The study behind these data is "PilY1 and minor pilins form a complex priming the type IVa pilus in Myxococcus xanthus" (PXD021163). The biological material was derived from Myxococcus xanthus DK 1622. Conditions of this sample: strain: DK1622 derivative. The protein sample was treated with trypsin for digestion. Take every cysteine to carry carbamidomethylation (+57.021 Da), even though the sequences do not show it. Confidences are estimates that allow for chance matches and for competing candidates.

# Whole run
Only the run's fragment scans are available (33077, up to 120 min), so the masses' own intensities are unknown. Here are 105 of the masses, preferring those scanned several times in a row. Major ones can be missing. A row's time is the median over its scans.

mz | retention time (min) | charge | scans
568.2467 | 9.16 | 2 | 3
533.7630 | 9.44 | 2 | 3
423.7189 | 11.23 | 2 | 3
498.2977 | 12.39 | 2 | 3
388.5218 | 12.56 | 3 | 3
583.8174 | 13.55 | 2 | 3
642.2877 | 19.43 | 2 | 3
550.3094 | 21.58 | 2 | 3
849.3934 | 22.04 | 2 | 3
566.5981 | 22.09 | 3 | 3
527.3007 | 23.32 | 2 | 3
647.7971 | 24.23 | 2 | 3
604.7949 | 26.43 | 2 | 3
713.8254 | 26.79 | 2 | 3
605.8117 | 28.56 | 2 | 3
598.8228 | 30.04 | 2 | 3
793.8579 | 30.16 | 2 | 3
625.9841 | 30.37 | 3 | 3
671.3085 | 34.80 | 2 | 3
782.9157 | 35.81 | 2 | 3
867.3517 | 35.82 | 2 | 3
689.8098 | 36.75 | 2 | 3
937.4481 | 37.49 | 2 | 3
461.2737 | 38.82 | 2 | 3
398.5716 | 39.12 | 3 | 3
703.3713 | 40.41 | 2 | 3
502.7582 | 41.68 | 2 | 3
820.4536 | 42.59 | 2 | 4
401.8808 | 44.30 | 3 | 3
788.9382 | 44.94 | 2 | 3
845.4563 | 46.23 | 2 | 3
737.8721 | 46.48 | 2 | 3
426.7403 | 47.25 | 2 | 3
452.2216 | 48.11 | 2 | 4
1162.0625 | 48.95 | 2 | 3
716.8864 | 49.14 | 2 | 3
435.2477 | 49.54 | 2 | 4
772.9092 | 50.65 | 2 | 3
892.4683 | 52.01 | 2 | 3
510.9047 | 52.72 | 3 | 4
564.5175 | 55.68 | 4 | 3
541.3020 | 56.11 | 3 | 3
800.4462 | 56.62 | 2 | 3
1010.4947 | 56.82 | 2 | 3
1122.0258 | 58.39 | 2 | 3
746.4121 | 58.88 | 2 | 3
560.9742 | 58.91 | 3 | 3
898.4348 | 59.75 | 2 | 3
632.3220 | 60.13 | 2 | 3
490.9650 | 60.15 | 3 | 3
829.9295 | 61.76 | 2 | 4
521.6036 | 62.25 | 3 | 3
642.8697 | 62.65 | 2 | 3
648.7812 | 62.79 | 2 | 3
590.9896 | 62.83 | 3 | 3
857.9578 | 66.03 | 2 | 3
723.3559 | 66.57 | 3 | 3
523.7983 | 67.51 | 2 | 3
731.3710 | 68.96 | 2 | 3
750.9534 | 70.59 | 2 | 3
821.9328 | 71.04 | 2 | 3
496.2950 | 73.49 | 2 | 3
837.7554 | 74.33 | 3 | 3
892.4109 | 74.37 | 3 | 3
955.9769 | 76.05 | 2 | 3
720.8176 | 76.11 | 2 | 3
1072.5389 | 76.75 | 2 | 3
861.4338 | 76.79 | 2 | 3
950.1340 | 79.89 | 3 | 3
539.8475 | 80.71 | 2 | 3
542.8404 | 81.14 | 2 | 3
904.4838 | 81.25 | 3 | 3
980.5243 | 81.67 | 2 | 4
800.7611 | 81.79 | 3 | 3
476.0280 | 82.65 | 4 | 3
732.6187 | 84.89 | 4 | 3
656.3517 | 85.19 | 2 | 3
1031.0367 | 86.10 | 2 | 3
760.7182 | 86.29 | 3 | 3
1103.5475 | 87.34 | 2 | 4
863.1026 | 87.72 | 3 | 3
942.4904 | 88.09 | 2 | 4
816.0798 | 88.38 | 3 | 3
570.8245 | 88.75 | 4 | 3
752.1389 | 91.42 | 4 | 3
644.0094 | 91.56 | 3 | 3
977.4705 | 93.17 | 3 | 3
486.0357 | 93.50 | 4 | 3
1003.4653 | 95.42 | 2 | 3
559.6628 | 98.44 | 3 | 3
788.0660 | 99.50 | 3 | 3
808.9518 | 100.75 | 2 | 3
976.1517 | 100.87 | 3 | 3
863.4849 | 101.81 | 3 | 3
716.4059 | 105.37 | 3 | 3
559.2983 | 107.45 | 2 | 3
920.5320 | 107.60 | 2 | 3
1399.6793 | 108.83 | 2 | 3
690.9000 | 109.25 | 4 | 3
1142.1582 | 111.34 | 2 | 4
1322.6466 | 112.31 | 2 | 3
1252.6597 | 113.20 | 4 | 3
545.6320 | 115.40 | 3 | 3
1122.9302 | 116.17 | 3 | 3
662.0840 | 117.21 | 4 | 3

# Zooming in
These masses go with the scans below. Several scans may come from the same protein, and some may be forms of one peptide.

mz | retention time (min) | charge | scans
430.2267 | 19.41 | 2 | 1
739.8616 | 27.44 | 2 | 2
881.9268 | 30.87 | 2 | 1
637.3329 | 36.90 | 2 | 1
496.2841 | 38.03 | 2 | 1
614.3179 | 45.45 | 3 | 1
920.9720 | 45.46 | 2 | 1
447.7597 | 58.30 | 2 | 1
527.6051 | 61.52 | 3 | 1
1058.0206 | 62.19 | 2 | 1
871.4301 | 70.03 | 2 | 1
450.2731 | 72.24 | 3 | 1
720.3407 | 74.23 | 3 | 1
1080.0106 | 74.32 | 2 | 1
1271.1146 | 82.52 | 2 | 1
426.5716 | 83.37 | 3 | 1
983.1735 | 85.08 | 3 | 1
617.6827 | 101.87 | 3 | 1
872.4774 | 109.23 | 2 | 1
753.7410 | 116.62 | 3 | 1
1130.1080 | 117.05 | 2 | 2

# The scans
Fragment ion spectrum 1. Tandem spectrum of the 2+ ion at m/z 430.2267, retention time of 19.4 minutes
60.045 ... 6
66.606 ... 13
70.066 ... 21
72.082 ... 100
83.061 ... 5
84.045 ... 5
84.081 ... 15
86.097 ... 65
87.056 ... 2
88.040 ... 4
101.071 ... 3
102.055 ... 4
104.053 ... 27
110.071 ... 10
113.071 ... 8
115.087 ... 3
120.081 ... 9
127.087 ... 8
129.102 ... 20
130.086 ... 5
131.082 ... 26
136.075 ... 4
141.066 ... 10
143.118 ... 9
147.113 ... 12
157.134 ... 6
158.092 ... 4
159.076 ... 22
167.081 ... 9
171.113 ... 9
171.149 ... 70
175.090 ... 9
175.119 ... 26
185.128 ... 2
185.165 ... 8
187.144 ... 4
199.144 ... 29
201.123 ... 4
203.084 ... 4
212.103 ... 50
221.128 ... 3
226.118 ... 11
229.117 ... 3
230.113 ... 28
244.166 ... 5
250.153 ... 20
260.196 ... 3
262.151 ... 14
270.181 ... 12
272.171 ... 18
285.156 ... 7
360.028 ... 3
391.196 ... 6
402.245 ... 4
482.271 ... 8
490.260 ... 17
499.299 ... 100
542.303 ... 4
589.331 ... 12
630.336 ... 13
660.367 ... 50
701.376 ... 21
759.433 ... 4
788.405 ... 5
First choice: ASAMPQVR
Assignment confidence: high, 99%
Next best: none in contention
Marked peaks: 60.05 Imm-S; 70.07 Imm-P; 72.08 Imm-V; 84.05 Imm-Q-NH3; 101.07 Imm-Q; 104.05 Imm-M; 131.08 a2; 141.07 b2-H2O; 158.09 y1-NH3; 159.08 b2; 175.09 int(AM-CO); 175.12 y1; 203.08 int(AM); 212.10 b3-H2O; 226.12 int(PQ); 230.11 b3; 250.15 y4(2+); 402.25 y3; 482.27 y4-NH3; 499.30 y4; 630.34 y5; 701.38 y6; 788.41 y7
Likely interfering peptide: VVAVVESR, 2+, precursor 429.76. Ions: 199.14 b2; 262.15 y2; 270.18 b3; 490.26 y4; 589.33 y5; 660.37 y6; 759.43 y7

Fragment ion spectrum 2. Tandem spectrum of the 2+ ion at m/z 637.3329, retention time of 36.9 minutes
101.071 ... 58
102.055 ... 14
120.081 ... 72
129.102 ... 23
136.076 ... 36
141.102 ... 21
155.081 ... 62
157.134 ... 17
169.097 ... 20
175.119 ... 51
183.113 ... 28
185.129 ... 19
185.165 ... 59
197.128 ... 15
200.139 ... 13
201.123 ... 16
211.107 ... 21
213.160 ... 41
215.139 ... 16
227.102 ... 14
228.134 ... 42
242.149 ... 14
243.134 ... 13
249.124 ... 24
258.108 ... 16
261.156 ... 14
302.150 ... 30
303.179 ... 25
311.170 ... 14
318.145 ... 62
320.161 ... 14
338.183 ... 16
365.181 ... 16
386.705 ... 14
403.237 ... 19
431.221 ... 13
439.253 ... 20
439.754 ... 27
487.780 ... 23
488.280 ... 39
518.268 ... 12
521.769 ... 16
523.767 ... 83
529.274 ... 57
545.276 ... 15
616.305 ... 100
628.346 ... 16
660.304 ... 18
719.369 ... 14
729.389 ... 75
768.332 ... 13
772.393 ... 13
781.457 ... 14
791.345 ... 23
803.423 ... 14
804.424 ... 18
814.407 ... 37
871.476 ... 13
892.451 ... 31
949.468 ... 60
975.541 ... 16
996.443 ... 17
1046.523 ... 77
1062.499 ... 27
First choice: LNPGYLSPEQR
Assignment confidence: high, 99%
Next best: none in contention
Marked peaks: 101.07 Imm-Q; 102.06 Imm-E; 136.08 Imm-Y; 175.12 y1; 200.14 a2; 211.11 b2-NH3; 228.13 b2; 303.18 y2; 318.15 int(PGY); 365.18 b4-NH3; 523.77 y9(2+); 529.27 y4; 545.28 b5; 616.31 y5; 729.39 y6; 892.45 y7; 949.47 y8; 1046.52 y9

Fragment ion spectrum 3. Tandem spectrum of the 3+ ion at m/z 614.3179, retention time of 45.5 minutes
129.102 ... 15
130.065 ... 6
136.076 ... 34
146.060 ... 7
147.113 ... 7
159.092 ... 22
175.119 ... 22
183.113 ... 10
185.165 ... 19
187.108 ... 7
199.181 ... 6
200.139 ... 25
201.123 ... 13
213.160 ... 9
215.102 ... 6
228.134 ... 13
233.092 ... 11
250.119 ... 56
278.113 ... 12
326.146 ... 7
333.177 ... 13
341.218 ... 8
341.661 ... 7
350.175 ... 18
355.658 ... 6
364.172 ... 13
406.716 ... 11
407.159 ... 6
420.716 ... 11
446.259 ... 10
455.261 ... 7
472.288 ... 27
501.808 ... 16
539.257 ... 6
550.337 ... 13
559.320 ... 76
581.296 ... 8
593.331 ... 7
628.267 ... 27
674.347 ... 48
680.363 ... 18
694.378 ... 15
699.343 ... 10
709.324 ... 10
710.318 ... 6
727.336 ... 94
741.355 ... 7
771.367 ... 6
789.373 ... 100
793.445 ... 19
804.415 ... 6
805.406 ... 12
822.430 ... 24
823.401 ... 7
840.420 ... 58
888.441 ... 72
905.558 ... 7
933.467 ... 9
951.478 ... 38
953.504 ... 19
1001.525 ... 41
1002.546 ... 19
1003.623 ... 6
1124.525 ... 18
First choice: STHSTNVLLVDDSPTVR
Assignment confidence: high, 99%
Next best: none in contention
Marked peaks: 175.12 y1; 183.11 int(TV-H2O); 185.17 int(VL-CO); 187.11 int(VD-CO); 201.12 int(TV); 213.16 int(VL); 215.10 int(VD); 228.13 y4-NH3(2+); 326.15 b3; 355.66 b7-NH3(2+); 364.17 b7(2+); 420.72 b8(2+); 455.26 y4-NH3; 472.29 y4; 559.32 y5; 628.27 b6; 674.35 y6; 699.34 a7; 709.32 b7-H2O; 727.34 b7; 771.37 y7-H2O; 789.37 y7; 823.40 b8-NH3; 840.42 b8; 888.44 y8; 953.50 b9; 1001.53 y9

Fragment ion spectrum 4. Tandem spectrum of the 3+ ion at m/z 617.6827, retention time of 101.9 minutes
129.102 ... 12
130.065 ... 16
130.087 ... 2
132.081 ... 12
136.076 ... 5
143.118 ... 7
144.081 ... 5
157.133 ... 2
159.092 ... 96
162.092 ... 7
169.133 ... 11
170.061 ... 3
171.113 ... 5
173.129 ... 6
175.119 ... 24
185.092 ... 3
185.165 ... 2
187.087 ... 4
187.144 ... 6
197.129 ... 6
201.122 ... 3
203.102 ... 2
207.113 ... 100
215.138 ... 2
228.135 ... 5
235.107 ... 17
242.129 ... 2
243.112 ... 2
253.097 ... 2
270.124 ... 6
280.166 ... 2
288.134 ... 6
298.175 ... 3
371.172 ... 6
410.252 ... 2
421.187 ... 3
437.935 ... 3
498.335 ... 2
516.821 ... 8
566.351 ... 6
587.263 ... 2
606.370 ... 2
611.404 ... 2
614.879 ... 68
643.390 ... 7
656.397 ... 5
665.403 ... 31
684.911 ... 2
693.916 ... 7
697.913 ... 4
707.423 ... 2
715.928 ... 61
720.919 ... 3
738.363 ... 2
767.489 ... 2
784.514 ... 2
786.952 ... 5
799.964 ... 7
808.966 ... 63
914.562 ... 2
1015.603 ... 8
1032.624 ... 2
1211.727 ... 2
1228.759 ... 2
First choice: SFWTTPVTFGVLALRR
Assignment confidence: high, 99%
Next best: none in contention
Marked peaks: 159.09 Imm-W; 169.13 int(PV-CO); 173.13 int(VT-CO); 175.12 y1; 185.09 int(TT-H2O); 197.13 int(PV); 201.12 int(VT); 203.10 int(TT); 207.11 a2; 235.11 b2; 270.12 int(WT-H2O); 280.17 int(TPV-H2O); 288.13 int(WT); 298.18 int(TPV); 421.19 b3; 516.82 y9(2+); 566.35 y10(2+); 606.37 y11-NH3(2+); 611.40 y5-NH3; 614.88 y11(2+); 656.40 y12-H2O(2+); 665.40 y12(2+); 715.93 y13(2+); 767.49 y7-NH3; 784.51 y7; 799.96 y14-H2O(2+); 808.97 y14(2+); 914.56 y8-NH3; 1015.60 y9-NH3; 1032.62 y9; 1211.73 y11-NH3; 1228.76 y11

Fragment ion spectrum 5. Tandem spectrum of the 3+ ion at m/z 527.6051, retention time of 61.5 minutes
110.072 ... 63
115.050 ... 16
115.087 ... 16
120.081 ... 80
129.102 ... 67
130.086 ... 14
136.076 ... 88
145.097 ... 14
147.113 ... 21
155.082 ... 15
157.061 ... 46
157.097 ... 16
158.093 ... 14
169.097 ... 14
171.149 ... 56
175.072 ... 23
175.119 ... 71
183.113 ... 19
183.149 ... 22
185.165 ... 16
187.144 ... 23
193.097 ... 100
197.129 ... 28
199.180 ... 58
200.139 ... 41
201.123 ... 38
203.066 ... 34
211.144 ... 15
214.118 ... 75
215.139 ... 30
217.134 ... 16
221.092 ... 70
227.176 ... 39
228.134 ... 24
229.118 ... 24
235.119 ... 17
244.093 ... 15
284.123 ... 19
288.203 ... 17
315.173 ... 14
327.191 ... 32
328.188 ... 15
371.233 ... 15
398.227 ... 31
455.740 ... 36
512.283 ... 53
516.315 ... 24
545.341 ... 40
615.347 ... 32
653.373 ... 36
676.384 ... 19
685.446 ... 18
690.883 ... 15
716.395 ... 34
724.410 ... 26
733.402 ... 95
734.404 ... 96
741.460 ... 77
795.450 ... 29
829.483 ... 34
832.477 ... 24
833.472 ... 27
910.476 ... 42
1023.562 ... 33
First choice: SDQNILDAAHEVIR
Assignment confidence: high, 99%
Next best: none in contention
Marked peaks: 110.07 Imm-H; 158.09 y1-NH3; 175.07 a2; 175.12 y1; 203.07 b2; 288.20 y2; 327.19 y5(2+); 398.23 y7(2+); 455.74 y8(2+); 512.28 y9(2+); 516.32 y4; 653.37 y5; 724.41 y6; 795.45 y7; 910.48 y8; 1023.56 y9
Likely interfering peptide: GYVGMSLLGR, 2+, precursor 526.78. Ions: 221.09 b2; 545.34 y5; 676.38 y6; 733.40 y7; 832.48 y8

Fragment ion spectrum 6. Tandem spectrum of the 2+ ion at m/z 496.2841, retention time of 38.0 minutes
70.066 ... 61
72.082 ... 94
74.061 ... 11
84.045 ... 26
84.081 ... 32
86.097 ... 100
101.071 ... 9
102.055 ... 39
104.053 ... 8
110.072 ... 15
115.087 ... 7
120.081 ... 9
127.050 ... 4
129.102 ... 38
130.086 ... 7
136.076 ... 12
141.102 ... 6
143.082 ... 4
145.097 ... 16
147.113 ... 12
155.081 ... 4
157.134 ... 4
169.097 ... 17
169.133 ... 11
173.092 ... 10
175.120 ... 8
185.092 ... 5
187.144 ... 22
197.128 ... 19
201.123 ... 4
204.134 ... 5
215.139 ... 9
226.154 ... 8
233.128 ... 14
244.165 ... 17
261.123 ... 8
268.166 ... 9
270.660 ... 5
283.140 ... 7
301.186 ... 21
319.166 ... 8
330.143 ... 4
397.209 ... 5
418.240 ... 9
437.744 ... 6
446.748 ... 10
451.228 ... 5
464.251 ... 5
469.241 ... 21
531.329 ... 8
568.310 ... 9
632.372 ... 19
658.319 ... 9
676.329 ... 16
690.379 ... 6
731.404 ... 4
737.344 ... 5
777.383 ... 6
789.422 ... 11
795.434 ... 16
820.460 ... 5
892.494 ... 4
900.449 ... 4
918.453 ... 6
First choice: VPYTLVSGR
Assignment confidence: high, 99%
Next best: none in contention
Marked peaks: 70.07 Imm-P; 72.08 Imm-V; 74.06 Imm-T; 86.10 Imm-L/I; 136.08 Imm-Y; 169.13 a2; 175.12 y1; 187.14 int(TL-CO); 197.13 b2; 215.14 int(TL); 233.13 int(PY-CO); 261.12 int(PY); 319.17 y3; 418.24 y4; 437.74 y8-H2O(2+); 446.75 y8(2+); 531.33 y5; 632.37 y6; 795.43 y7; 892.49 y8

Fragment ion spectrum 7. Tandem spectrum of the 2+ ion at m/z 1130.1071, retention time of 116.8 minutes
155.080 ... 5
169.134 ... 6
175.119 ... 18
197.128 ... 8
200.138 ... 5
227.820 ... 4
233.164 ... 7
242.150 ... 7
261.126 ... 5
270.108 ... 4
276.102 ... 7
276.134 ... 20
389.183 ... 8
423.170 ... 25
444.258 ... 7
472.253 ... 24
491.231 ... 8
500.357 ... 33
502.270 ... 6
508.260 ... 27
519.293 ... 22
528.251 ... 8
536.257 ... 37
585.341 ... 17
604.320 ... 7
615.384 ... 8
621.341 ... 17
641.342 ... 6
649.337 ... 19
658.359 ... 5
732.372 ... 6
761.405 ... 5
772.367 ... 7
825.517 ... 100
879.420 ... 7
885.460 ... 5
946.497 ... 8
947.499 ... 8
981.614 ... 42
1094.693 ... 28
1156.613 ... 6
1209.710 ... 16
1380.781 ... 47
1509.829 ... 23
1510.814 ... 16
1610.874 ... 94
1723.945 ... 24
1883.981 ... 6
First choice: FGAM(+15.99)LITEGNDIGVPLDLVLR
Assignment confidence: high, 99%
Next best: none in contention
Marked peaks: 169.13 int(VP-CO); 175.12 y1; 197.13 int(VP); 261.13 int(M(+15.99)L); 276.10 int(GAM(+15.99)); 276.13 b3; 389.18 int(GAM(+15.99)L); 423.17 b4; 472.25 b5-CH4SO; 500.36 y4; 508.26 a5; 536.26 b5; 585.34 b6-CH4SO; 615.38 y5; 621.34 a6; 649.34 b6; 732.37 b7-H2O; 825.52 y7; 879.42 b8; 981.61 y9; 1094.69 y10; 1209.71 y11; 1380.78 y13; 1509.83 y14; 1610.87 y15; 1723.95 y16

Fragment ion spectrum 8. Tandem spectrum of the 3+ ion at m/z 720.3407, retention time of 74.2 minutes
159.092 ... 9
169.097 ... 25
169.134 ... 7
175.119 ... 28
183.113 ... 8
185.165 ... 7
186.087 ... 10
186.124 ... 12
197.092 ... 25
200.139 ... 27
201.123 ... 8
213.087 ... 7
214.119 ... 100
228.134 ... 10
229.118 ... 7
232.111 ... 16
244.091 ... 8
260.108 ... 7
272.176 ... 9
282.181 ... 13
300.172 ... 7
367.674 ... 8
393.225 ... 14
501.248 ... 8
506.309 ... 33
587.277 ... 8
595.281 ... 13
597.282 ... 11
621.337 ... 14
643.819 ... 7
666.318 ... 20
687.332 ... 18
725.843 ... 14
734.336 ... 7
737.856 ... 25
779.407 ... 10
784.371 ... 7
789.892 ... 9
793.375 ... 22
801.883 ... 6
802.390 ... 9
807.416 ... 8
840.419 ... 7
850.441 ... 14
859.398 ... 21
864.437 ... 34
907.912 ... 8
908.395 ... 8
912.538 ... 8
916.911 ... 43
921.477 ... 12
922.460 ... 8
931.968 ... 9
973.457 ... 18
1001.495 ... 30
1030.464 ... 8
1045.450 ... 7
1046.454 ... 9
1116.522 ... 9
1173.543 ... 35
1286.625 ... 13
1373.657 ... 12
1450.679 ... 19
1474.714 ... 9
First choice: VNIDDQTSLGDHGWDIAFR
Assignment confidence: high, 99%
Next best: none in contention
Marked peaks: 159.09 Imm-W; 175.12 y1; 183.11 int(SL-H2O); 186.12 a2; 197.09 b2-NH3; 200.14 int(NI-CO); 201.12 int(SL); 214.12 b2; 228.13 int(NI); 229.12 int(ID); 244.09 int(DQ); 393.23 y3; 501.25 y8(2+); 506.31 y4; 587.28 y10(2+); 621.34 y5; 643.82 y11(2+); 687.33 y12(2+); 737.86 y13(2+); 793.38 y14-NH3(2+); 801.88 y14(2+); 802.39 y14(2+) iso1; 807.42 y6; 859.40 y15(2+); 864.44 y7; 907.91 y16-H2O(2+); 908.40 y16-NH3(2+); 916.91 y16(2+); 973.46 y17(2+); 1001.50 y8; 1116.52 y9; 1173.54 y10; 1286.63 y11; 1373.66 y12; 1474.71 y13

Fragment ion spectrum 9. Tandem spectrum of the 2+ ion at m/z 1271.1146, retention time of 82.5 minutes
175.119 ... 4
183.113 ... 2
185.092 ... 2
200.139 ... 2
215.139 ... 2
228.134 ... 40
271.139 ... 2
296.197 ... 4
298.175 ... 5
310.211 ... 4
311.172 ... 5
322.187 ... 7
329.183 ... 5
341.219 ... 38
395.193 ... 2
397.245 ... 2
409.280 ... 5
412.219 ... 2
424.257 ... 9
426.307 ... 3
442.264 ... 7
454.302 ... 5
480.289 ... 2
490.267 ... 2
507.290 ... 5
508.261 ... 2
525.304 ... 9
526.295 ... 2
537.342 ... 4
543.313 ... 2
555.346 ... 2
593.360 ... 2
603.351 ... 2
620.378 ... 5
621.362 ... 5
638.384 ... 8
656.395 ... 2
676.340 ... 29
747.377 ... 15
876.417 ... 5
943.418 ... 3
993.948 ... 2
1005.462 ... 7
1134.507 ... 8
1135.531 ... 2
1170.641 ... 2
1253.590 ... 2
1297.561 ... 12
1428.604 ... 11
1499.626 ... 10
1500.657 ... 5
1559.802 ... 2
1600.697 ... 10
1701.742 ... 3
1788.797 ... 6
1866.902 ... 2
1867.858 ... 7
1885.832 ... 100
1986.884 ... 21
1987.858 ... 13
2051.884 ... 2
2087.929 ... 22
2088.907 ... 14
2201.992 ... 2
First choice: LNLLTTPSTTAMYEEEAPAGEFR
Assignment confidence: high, 99%
Next best: none in contention
Marked peaks: 175.12 y1; 185.09 int(PS); 200.14 a2; 215.14 int(LT); 228.13 b2; 322.19 y2; 341.22 b3; 426.31 a4; 442.26 int(NLLT); 454.30 b4; 537.34 b5-H2O; 555.35 b5; 638.38 b6-H2O; 656.40 b6; 676.34 y6; 747.38 y7; 876.42 y8; 943.42 y17(2+); 993.95 y18(2+); 1005.46 y9; 1134.51 y10; 1297.56 y11; 1428.60 y12; 1499.63 y13; 1600.70 y14; 1701.74 y15; 1788.80 y16; 1885.83 y17; 1986.88 y18; 2087.93 y19; 2201.99 b21-H2O

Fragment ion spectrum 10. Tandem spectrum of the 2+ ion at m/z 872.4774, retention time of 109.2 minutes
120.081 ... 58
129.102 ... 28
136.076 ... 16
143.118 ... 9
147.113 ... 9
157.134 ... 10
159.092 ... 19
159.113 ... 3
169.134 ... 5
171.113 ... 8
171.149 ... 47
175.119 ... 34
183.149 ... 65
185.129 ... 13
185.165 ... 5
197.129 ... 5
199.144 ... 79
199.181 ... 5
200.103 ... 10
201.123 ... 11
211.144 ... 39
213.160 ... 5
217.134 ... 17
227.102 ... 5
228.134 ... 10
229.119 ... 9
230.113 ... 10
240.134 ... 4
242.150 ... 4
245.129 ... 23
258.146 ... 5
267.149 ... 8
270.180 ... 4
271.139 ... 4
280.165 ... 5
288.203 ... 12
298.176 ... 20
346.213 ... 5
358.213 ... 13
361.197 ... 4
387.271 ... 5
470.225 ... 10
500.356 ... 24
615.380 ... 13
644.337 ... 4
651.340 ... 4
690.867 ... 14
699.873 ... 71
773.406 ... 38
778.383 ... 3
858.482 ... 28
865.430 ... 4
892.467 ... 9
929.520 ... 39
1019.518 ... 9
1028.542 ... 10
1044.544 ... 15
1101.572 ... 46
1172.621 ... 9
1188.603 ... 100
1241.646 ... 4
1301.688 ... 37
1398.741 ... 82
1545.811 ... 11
First choice: VVFPLSGDAGWDLVLR
Assignment confidence: high, 99%
Next best: none in contention
Marked peaks: 120.08 Imm-F; 159.09 Imm-W; 171.15 a2; 175.12 y1; 183.15 int(PL-CO); 185.17 int(LV-CO); 199.14 b2; 201.12 int(LS); 211.14 int(PL); 213.16 int(LV); 217.13 int(FP-CO); 229.12 int(DL); 240.13 int(LSG-H2O); 245.13 int(FP); 258.15 int(LSG); 280.17 int(PLS-H2O); 288.20 y2; 298.18 int(PLS); 346.21 b3; 358.21 int(FPL); 387.27 y3; 470.23 int(PLSGD); 500.36 y4; 615.38 y5; 651.34 y12(2+); 690.87 y13-H2O(2+); 699.87 y13(2+); 773.41 y14(2+); 858.48 y7; 929.52 y8; 1044.54 y9; 1101.57 y10; 1188.60 y11; 1301.69 y12; 1398.74 y13; 1545.81 y14

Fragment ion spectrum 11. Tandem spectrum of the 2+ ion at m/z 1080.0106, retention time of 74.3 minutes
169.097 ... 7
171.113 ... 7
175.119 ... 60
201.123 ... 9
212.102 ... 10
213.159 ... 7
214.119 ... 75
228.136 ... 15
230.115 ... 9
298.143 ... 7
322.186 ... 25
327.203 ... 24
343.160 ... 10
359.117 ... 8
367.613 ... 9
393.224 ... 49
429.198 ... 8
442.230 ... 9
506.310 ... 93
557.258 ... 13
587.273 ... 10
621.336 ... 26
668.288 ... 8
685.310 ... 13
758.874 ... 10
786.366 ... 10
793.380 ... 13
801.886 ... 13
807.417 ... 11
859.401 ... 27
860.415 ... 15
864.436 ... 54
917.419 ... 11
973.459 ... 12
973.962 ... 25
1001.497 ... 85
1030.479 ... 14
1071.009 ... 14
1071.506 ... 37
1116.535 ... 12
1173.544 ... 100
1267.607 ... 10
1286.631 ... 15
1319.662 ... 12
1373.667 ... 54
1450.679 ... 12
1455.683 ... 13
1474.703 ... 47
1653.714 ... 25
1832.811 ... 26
Same neutral mass as scan 8, at another charge and at about the same time. Recurring here: that scan's y10, y10(2+), y11, y12, y13, y14(2+), y15(2+) and y17(2+).
First choice: VNIDDQTSLGDHGWDIAFR
Assignment confidence: high, 99%
Next best: none in contention
Marked peaks: 171.11 int(LG); 175.12 y1; 201.12 int(SL); 212.10 int(QT-H2O); 214.12 b2; 228.14 int(NI); 230.12 int(QT); 322.19 y2; 327.20 b3; 343.16 int(NID); 359.12 int(DDQ); 393.22 y3; 442.23 b4; 506.31 y4; 557.26 b5; 587.27 y10(2+); 621.34 y5; 668.29 b6-NH3; 685.31 b6; 786.37 b7; 793.38 y14-NH3(2+); 801.89 y14(2+); 807.42 y6; 859.40 y15(2+); 864.44 y7; 973.46 y17(2+); 973.96 y17(2+) iso1; 1001.50 y8; 1030.48 y18(2+); 1071.01 p-H2O(2+); 1071.51 p-NH3(2+); 1116.54 y9; 1173.54 y10; 1286.63 y11; 1373.67 y12; 1474.70 y13; 1653.71 b15; 1832.81 y16

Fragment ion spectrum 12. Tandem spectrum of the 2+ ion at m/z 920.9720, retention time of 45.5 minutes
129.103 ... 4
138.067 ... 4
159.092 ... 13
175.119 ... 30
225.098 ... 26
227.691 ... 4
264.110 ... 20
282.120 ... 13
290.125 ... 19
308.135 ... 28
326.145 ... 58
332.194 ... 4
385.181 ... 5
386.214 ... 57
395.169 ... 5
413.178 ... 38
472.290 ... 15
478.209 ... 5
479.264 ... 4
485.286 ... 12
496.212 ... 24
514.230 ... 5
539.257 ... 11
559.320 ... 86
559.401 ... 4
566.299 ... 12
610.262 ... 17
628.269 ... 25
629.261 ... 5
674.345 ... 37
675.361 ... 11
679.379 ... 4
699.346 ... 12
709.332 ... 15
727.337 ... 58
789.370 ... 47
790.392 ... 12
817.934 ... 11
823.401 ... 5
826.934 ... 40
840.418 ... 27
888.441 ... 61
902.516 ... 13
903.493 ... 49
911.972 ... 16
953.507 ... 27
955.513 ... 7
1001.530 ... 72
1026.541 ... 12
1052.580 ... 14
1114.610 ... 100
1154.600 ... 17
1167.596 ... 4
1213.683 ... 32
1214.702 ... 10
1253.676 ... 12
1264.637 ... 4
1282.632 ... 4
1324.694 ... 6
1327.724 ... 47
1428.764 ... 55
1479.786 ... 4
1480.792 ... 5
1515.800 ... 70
The same neutral mass as scan 3, in a different charge state and at about the same time. Recurring here: scan 3's b9, y1, y4, y5, y6, y7, y8 and y9.
First choice: STHSTNVLLVDDSPTVR
Assignment confidence: high, 99%
Next best: none in contention
Marked peaks: 175.12 y1; 225.10 int(HS); 308.14 b3-H2O; 326.15 b3; 385.18 a4; 395.17 b4-H2O; 413.18 b4; 472.29 y4; 496.21 b5-H2O; 514.23 b5; 559.32 y5; 610.26 b6-H2O; 628.27 b6; 674.35 y6; 699.35 a7; 709.33 b7-H2O; 727.34 b7; 789.37 y7; 817.93 y15-H2O(2+); 823.40 b8-NH3; 826.93 y15(2+); 840.42 b8; 888.44 y8; 911.97 p-H2O(2+); 953.51 b9; 1001.53 y9; 1052.58 b10; 1114.61 y10; 1167.60 b11; 1213.68 y11; 1282.63 b12; 1327.72 y12; 1428.76 y13; 1515.80 y14

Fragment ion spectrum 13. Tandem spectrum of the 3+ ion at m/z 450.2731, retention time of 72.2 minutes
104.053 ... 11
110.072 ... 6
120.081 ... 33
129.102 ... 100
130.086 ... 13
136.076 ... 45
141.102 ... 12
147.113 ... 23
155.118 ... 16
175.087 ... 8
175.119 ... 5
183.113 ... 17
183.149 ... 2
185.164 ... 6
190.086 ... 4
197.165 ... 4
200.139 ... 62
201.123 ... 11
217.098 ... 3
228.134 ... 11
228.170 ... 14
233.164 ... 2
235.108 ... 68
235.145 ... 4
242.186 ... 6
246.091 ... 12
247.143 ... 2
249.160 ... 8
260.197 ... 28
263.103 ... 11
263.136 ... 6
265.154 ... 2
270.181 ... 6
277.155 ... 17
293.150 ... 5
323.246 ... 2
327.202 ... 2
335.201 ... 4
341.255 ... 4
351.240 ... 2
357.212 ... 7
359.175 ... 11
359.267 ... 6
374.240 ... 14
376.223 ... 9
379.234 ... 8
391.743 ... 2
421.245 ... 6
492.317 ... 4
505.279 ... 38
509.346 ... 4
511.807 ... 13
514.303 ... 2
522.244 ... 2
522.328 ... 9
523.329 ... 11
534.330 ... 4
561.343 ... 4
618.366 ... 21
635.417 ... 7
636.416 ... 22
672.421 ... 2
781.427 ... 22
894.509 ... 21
First choice: NIVKIYLMNLK
Assignment confidence: high, 99%
Next best: none in contention
Marked peaks: 104.05 Imm-M; 129.10 y1-H2O; 130.09 y1-NH3; 136.08 Imm-Y; 147.11 y1; 200.14 a2; 228.13 b2; 228.17 int(VK); 242.19 y2-H2O; 246.09 int(MN); 249.16 int(IY-CO); 260.20 y2; 277.16 int(IY); 327.20 b3; 341.26 int(IVK); 357.21 y3-NH3; 359.18 int(LMN); 374.24 y3; 505.28 y4; 511.81 y8(2+); 561.34 y9(2+); 618.37 y5; 781.43 y6; 894.51 y7

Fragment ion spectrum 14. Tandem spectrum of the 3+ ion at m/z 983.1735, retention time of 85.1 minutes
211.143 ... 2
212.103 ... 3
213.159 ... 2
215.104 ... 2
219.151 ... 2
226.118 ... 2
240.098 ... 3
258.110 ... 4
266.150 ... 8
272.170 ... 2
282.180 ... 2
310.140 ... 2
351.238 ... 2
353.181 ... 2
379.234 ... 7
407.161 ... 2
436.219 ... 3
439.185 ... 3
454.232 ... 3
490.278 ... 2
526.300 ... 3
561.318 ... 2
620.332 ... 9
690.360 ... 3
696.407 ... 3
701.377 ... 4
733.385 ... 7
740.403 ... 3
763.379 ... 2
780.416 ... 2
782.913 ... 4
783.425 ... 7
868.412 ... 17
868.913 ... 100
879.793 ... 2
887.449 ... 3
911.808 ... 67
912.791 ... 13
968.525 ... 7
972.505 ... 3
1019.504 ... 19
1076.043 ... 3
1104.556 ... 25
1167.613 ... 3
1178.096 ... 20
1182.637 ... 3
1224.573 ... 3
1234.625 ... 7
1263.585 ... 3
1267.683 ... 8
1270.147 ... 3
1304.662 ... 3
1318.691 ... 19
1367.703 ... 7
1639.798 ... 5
First choice: DVPPALFGISEQEVPEAPRPMVPSTQR
Assignment confidence: fairly high, 90%
Next best: none in contention
Marked peaks: 215.10 b2; 266.15 int(PPA); 282.18 int(PAL); 379.23 int(PPAL); 454.23 int(QEVP); 526.30 int(PPALF); 620.33 y11(2+); 733.39 y13(2+); 740.40 b7; 782.91 y14(2+); 911.81 y25(3+); 1019.50 y18(2+); 1076.04 y19(2+); 1104.56 y20(2+); 1178.10 y21(2+); 1234.63 y22(2+); 1270.15 y23(2+); 1318.69 y24(2+)

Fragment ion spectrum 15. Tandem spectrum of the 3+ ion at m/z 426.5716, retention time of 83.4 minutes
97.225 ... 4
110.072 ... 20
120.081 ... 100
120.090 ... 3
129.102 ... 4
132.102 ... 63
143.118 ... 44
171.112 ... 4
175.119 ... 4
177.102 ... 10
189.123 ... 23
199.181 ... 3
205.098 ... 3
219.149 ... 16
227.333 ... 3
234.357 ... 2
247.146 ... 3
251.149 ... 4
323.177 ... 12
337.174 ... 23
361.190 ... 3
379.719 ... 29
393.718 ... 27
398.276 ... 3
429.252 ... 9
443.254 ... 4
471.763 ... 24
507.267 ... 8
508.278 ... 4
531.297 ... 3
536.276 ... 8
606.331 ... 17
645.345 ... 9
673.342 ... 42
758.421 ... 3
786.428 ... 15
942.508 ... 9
First choice: GLDHLHLVGFGL
Assignment confidence: high, 99%
Next best: none in contention
Marked peaks: 110.07 Imm-H; 120.08 Imm-F; 132.10 y1; 143.12 a2; 171.11 b2; 177.10 int(GF-CO); 189.12 y2; 205.10 int(GF); 251.15 int(HL); 337.17 b6(2+); 361.19 int(VGFG); 393.72 b7(2+); 443.25 b8(2+); 471.76 b9(2+); 536.28 b5; 645.35 a6; 673.34 b6; 786.43 b7; 942.51 b9

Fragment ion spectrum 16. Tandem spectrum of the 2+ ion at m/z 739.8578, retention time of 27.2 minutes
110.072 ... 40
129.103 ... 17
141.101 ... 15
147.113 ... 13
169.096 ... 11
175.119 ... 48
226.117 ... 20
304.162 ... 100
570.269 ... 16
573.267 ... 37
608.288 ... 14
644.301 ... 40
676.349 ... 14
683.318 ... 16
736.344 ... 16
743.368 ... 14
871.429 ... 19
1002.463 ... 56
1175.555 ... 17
First choice: LPEHMQVAPGDER
Assignment confidence: high, 99%
Next best: none in contention
Marked peaks: 110.07 Imm-H; 141.10 int(AP-CO); 169.10 int(AP); 175.12 y1; 304.16 y2; 570.27 y10(2+); 573.27 y5; 608.29 b5; 644.30 y6; 683.32 y12(2+); 736.34 b6; 743.37 y7; 871.43 y8; 1002.46 y9; 1175.56 b11

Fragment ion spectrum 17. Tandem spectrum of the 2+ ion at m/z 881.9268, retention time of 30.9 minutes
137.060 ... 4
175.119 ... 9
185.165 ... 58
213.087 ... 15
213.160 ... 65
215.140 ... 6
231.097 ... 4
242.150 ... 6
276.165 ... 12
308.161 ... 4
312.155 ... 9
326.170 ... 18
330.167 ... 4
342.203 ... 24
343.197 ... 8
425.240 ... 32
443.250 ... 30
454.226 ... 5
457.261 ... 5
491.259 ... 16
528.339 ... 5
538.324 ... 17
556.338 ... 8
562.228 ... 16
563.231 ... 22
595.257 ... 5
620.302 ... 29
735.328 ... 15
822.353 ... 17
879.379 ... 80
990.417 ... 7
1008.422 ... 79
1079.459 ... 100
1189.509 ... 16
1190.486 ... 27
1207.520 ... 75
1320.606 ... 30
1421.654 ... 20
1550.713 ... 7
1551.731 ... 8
First choice: LVETLQAEGSDESQTR
Assignment confidence: high, 99%
Next best: none in contention
Marked peaks: 175.12 y1; 185.17 a2; 213.09 int(ET-H2O); 213.16 b2; 215.14 int(TL); 231.10 int(ET); 242.15 int(LQ); 276.17 y2; 312.16 int(VET-H2O); 330.17 int(VET); 342.20 b3; 343.20 int(TLQ); 425.24 b4-H2O; 443.25 b4; 491.26 y4; 528.34 a5; 538.32 b5-H2O; 556.34 b5; 595.26 y11-H2O(2+); 620.30 y5; 735.33 y6; 822.35 y7; 879.38 y8; 990.42 y9-H2O; 1008.42 y9; 1079.46 y10; 1189.51 y11-H2O; 1190.49 y11-NH3; 1207.52 y11; 1320.61 y12; 1421.65 y13

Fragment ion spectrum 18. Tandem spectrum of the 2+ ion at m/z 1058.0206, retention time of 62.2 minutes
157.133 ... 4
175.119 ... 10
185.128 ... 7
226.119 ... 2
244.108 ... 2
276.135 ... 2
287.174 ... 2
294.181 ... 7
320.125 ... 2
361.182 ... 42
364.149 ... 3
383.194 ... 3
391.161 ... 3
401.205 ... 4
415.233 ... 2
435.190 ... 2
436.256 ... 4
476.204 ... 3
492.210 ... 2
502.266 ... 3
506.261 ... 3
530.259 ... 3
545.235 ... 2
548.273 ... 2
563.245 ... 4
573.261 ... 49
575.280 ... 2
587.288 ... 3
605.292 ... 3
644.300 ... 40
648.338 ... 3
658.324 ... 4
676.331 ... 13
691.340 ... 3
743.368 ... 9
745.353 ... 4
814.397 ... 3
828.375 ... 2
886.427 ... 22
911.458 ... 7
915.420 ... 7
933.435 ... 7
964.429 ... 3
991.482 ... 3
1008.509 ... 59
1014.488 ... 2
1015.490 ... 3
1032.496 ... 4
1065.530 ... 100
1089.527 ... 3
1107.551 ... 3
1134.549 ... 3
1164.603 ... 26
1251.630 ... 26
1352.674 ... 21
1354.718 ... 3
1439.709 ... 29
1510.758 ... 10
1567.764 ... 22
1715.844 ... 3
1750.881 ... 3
First choice: ALTDFGASTSVGPPAVAPDGER
Assignment confidence: high, 99%
Next best: none in contention
Marked peaks: 157.13 a2; 175.12 y1; 185.13 b2; 276.14 int(FGA); 320.13 int(DFG); 361.18 y3; 364.15 int(TDF); 383.19 b4-H2O; 391.16 int(DFGA); 401.21 b4; 436.26 int(PPAVA); 476.20 y4; 530.26 b5-H2O; 548.27 b5; 573.26 y5; 587.29 b6-H2O; 605.29 b6; 644.30 y6; 648.34 a7; 658.32 b7-H2O; 676.33 b7; 743.37 y7; 745.35 b8-H2O; 814.40 y8; 911.46 y9; 933.44 b10-H2O; 991.48 y10-NH3; 1008.51 y10; 1032.50 b11-H2O; 1065.53 y11; 1089.53 b12-H2O; 1164.60 y12; 1251.63 y13; 1352.67 y14; 1439.71 y15; 1510.76 y16; 1567.76 y17

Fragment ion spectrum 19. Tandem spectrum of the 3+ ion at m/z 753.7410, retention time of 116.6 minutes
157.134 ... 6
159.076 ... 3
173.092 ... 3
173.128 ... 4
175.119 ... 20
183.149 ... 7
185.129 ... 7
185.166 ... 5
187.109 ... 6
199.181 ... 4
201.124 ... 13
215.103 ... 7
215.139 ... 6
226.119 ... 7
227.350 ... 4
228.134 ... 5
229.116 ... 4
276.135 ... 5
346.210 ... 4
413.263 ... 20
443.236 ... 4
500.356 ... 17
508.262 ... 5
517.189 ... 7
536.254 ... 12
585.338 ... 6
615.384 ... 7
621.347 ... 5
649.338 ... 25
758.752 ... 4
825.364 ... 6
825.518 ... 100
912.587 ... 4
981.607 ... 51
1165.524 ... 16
The same neutral mass as scan 7, in a different charge state and at about the same time. Recurring here: scan 7's b3, b5, b6, y1, y4, y5, y7 and y9.
First choice: FGAM(+15.99)LITEGNDIGVPLDLVLR
Assignment confidence: fairly high, 90%
Next best: none in contention
Marked peaks: 175.12 y1; 201.12 int(DI-CO); 215.14 int(IT); 229.12 int(DI); 276.14 b3; 413.26 y7(2+); 500.36 y4; 508.26 a5; 536.25 b5; 585.34 b6-CH4SO; 615.38 y5; 621.35 a6; 649.34 b6; 825.52 y7; 981.61 y9; 1165.52 b11

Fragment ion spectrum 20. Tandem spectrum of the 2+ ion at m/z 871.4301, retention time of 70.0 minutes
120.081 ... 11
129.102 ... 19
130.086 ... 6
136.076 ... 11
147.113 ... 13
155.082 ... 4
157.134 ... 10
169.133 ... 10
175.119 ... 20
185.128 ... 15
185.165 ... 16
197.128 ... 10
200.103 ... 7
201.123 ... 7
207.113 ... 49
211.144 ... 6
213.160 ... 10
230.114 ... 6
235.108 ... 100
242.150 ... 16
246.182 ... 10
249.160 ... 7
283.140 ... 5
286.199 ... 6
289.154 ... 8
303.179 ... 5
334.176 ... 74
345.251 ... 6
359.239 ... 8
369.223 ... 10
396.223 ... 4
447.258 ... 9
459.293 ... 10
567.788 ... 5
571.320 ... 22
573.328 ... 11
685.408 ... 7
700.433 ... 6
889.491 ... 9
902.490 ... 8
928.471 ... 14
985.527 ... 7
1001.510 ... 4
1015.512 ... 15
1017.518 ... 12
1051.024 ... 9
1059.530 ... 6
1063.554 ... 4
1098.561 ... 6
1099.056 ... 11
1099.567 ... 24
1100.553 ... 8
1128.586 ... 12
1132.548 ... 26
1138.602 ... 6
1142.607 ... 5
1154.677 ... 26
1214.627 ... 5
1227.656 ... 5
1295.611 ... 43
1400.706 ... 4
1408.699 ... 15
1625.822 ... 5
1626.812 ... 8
First choice: SFVIYDDSDQLNVVK
Assignment confidence: fairly high, 90%
Next best: none in contention
Marked peaks: 120.08 Imm-F; 129.10 y1-H2O; 130.09 y1-NH3; 136.08 Imm-Y; 147.11 y1; 185.17 int(VI-CO); 207.11 a2; 213.16 int(VI); 235.11 b2; 242.15 int(QL); 246.18 y2; 334.18 b3; 345.25 y3; 447.26 b4; 459.29 y4; 700.43 y6; 902.49 y8; 1017.52 y9; 1132.55 y10; 1295.61 y11; 1408.70 y12

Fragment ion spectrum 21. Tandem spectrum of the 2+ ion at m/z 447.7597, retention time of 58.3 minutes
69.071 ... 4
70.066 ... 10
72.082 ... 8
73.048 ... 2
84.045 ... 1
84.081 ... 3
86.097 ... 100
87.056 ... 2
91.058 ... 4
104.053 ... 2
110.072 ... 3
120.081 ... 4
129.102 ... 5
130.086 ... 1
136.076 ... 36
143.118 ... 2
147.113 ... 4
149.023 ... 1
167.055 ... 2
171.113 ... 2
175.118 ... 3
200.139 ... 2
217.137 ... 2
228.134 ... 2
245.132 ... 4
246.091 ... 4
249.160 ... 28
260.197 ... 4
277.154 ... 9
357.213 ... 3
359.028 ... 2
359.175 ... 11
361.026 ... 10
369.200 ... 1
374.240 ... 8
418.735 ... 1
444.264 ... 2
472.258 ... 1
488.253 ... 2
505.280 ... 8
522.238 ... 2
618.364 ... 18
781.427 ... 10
Compared with scan 13, the neutral mass is about 454.29 Da lighter. Shared peaks include scan 13's y1, y2, y3, y4, y5 and y6.
First choice: IYLMNLK
Assignment confidence: high, 99%
Next best: none in contention
Marked peaks: 84.08 Imm-K-NH3; 86.10 Imm-L/I; 87.06 Imm-N; 104.05 Imm-M; 129.10 y1-H2O; 130.09 y1-NH3; 136.08 Imm-Y; 147.11 y1; 200.14 int(NL-CO); 217.14 int(LM-CO); 228.13 int(NL); 245.13 int(LM); 246.09 int(MN); 249.16 a2; 260.20 y2; 277.15 b2; 357.21 y3-NH3; 359.18 int(LMN); 374.24 y3; 472.26 int(LMNL); 488.25 y4-NH3; 505.28 y4; 522.24 int(YLMN); 618.36 y5; 781.43 y6

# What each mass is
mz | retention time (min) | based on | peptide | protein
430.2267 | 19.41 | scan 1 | ASAMPQVR | Chemotaxis protein CheY (Q1CZK5)
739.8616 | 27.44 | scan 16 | LPEHMQVAPGDER | pcrA
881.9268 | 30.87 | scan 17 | LVETLQAEGSDESQTR | pcrA
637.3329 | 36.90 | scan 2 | LNPGYLSPEQR | Uncharacterized protein (Q1D4R7)
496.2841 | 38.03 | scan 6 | VPYTLVSGR | pcrA
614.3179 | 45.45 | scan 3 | STHSTNVLLVDDSPTVR | Chemotaxis protein CheY (Q1CZK5)
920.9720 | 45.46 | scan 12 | STHSTNVLLVDDSPTVR | Chemotaxis protein CheY (Q1CZK5)
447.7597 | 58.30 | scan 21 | IYLMNLK | Chemotaxis protein CheY (Q1CZK5)
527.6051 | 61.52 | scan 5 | SDQNILDAAHEVIR | pcrA
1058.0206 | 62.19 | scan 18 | ALTDFGASTSVGPPAVAPDGER | Uncharacterized protein (Q1D4R7)
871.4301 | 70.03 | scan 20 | SFVIYDDSDQLNVVK | pcrA
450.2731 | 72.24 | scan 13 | NIVKIYLMNLK | Chemotaxis protein CheY (Q1CZK5)
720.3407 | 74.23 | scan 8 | VNIDDQTSLGDHGWDIAFR | Uncharacterized protein (Q1CXW5)
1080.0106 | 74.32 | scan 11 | VNIDDQTSLGDHGWDIAFR | Uncharacterized protein (Q1CXW5)
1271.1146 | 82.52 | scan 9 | LNLLTTPSTTAMYEEEAPAGEFR | Uncharacterized protein (Q1CXW5)
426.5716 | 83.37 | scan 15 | GLDHLHLVGFGL | Uncharacterized protein (Q1D4R7)
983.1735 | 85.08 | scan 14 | DVPPALFGISEQEVPEAPRPMVPSTQR | pcrA
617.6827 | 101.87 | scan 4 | SFWTTPVTFGVLALRR | Uncharacterized protein (Q1D4R7)
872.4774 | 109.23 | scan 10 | VVFPLSGDAGWDLVLR | Uncharacterized protein (Q1D4R7)
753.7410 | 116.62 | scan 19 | FGAM(+15.99)LITEGNDIGVPLDLVLR | Outer membrane protein beta-barrel domain-containing protein (Q1CVX0)
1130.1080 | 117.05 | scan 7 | FGAM(+15.99)LITEGNDIGVPLDLVLR | Outer membrane protein beta-barrel domain-containing protein (Q1CVX0)

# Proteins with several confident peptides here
- Scans 1, 3, 12, 13 and 21: 4 peptides of Chemotaxis protein CheY (MXAN_6033, Q1CZK5). These scans cover residues 2-29 and 73-80 of its 128 residues.
- Scans 2, 4, 10, 15 and 18: 5 peptides of Uncharacterized protein (MXAN_4181, Q1D4R7). These scans cover residues 225-235, 467-504, 884-899 and 1127-1138 of its 1138 residues.
- Scans 5, 6, 14, 16, 17 and 20: 6 peptides of DNA 3'-5' helicase (pcrA, Q1DC55). These scans cover residues 115-129, 158-170, 290-303, 378-386, 497-512 and 679-705 of its 783 residues.
- Scans 8, 9 and 11: 2 peptides of Uncharacterized protein (MXAN_6641, Q1CXW5). These scans cover residues 138-160 and 189-207 of its 340 residues.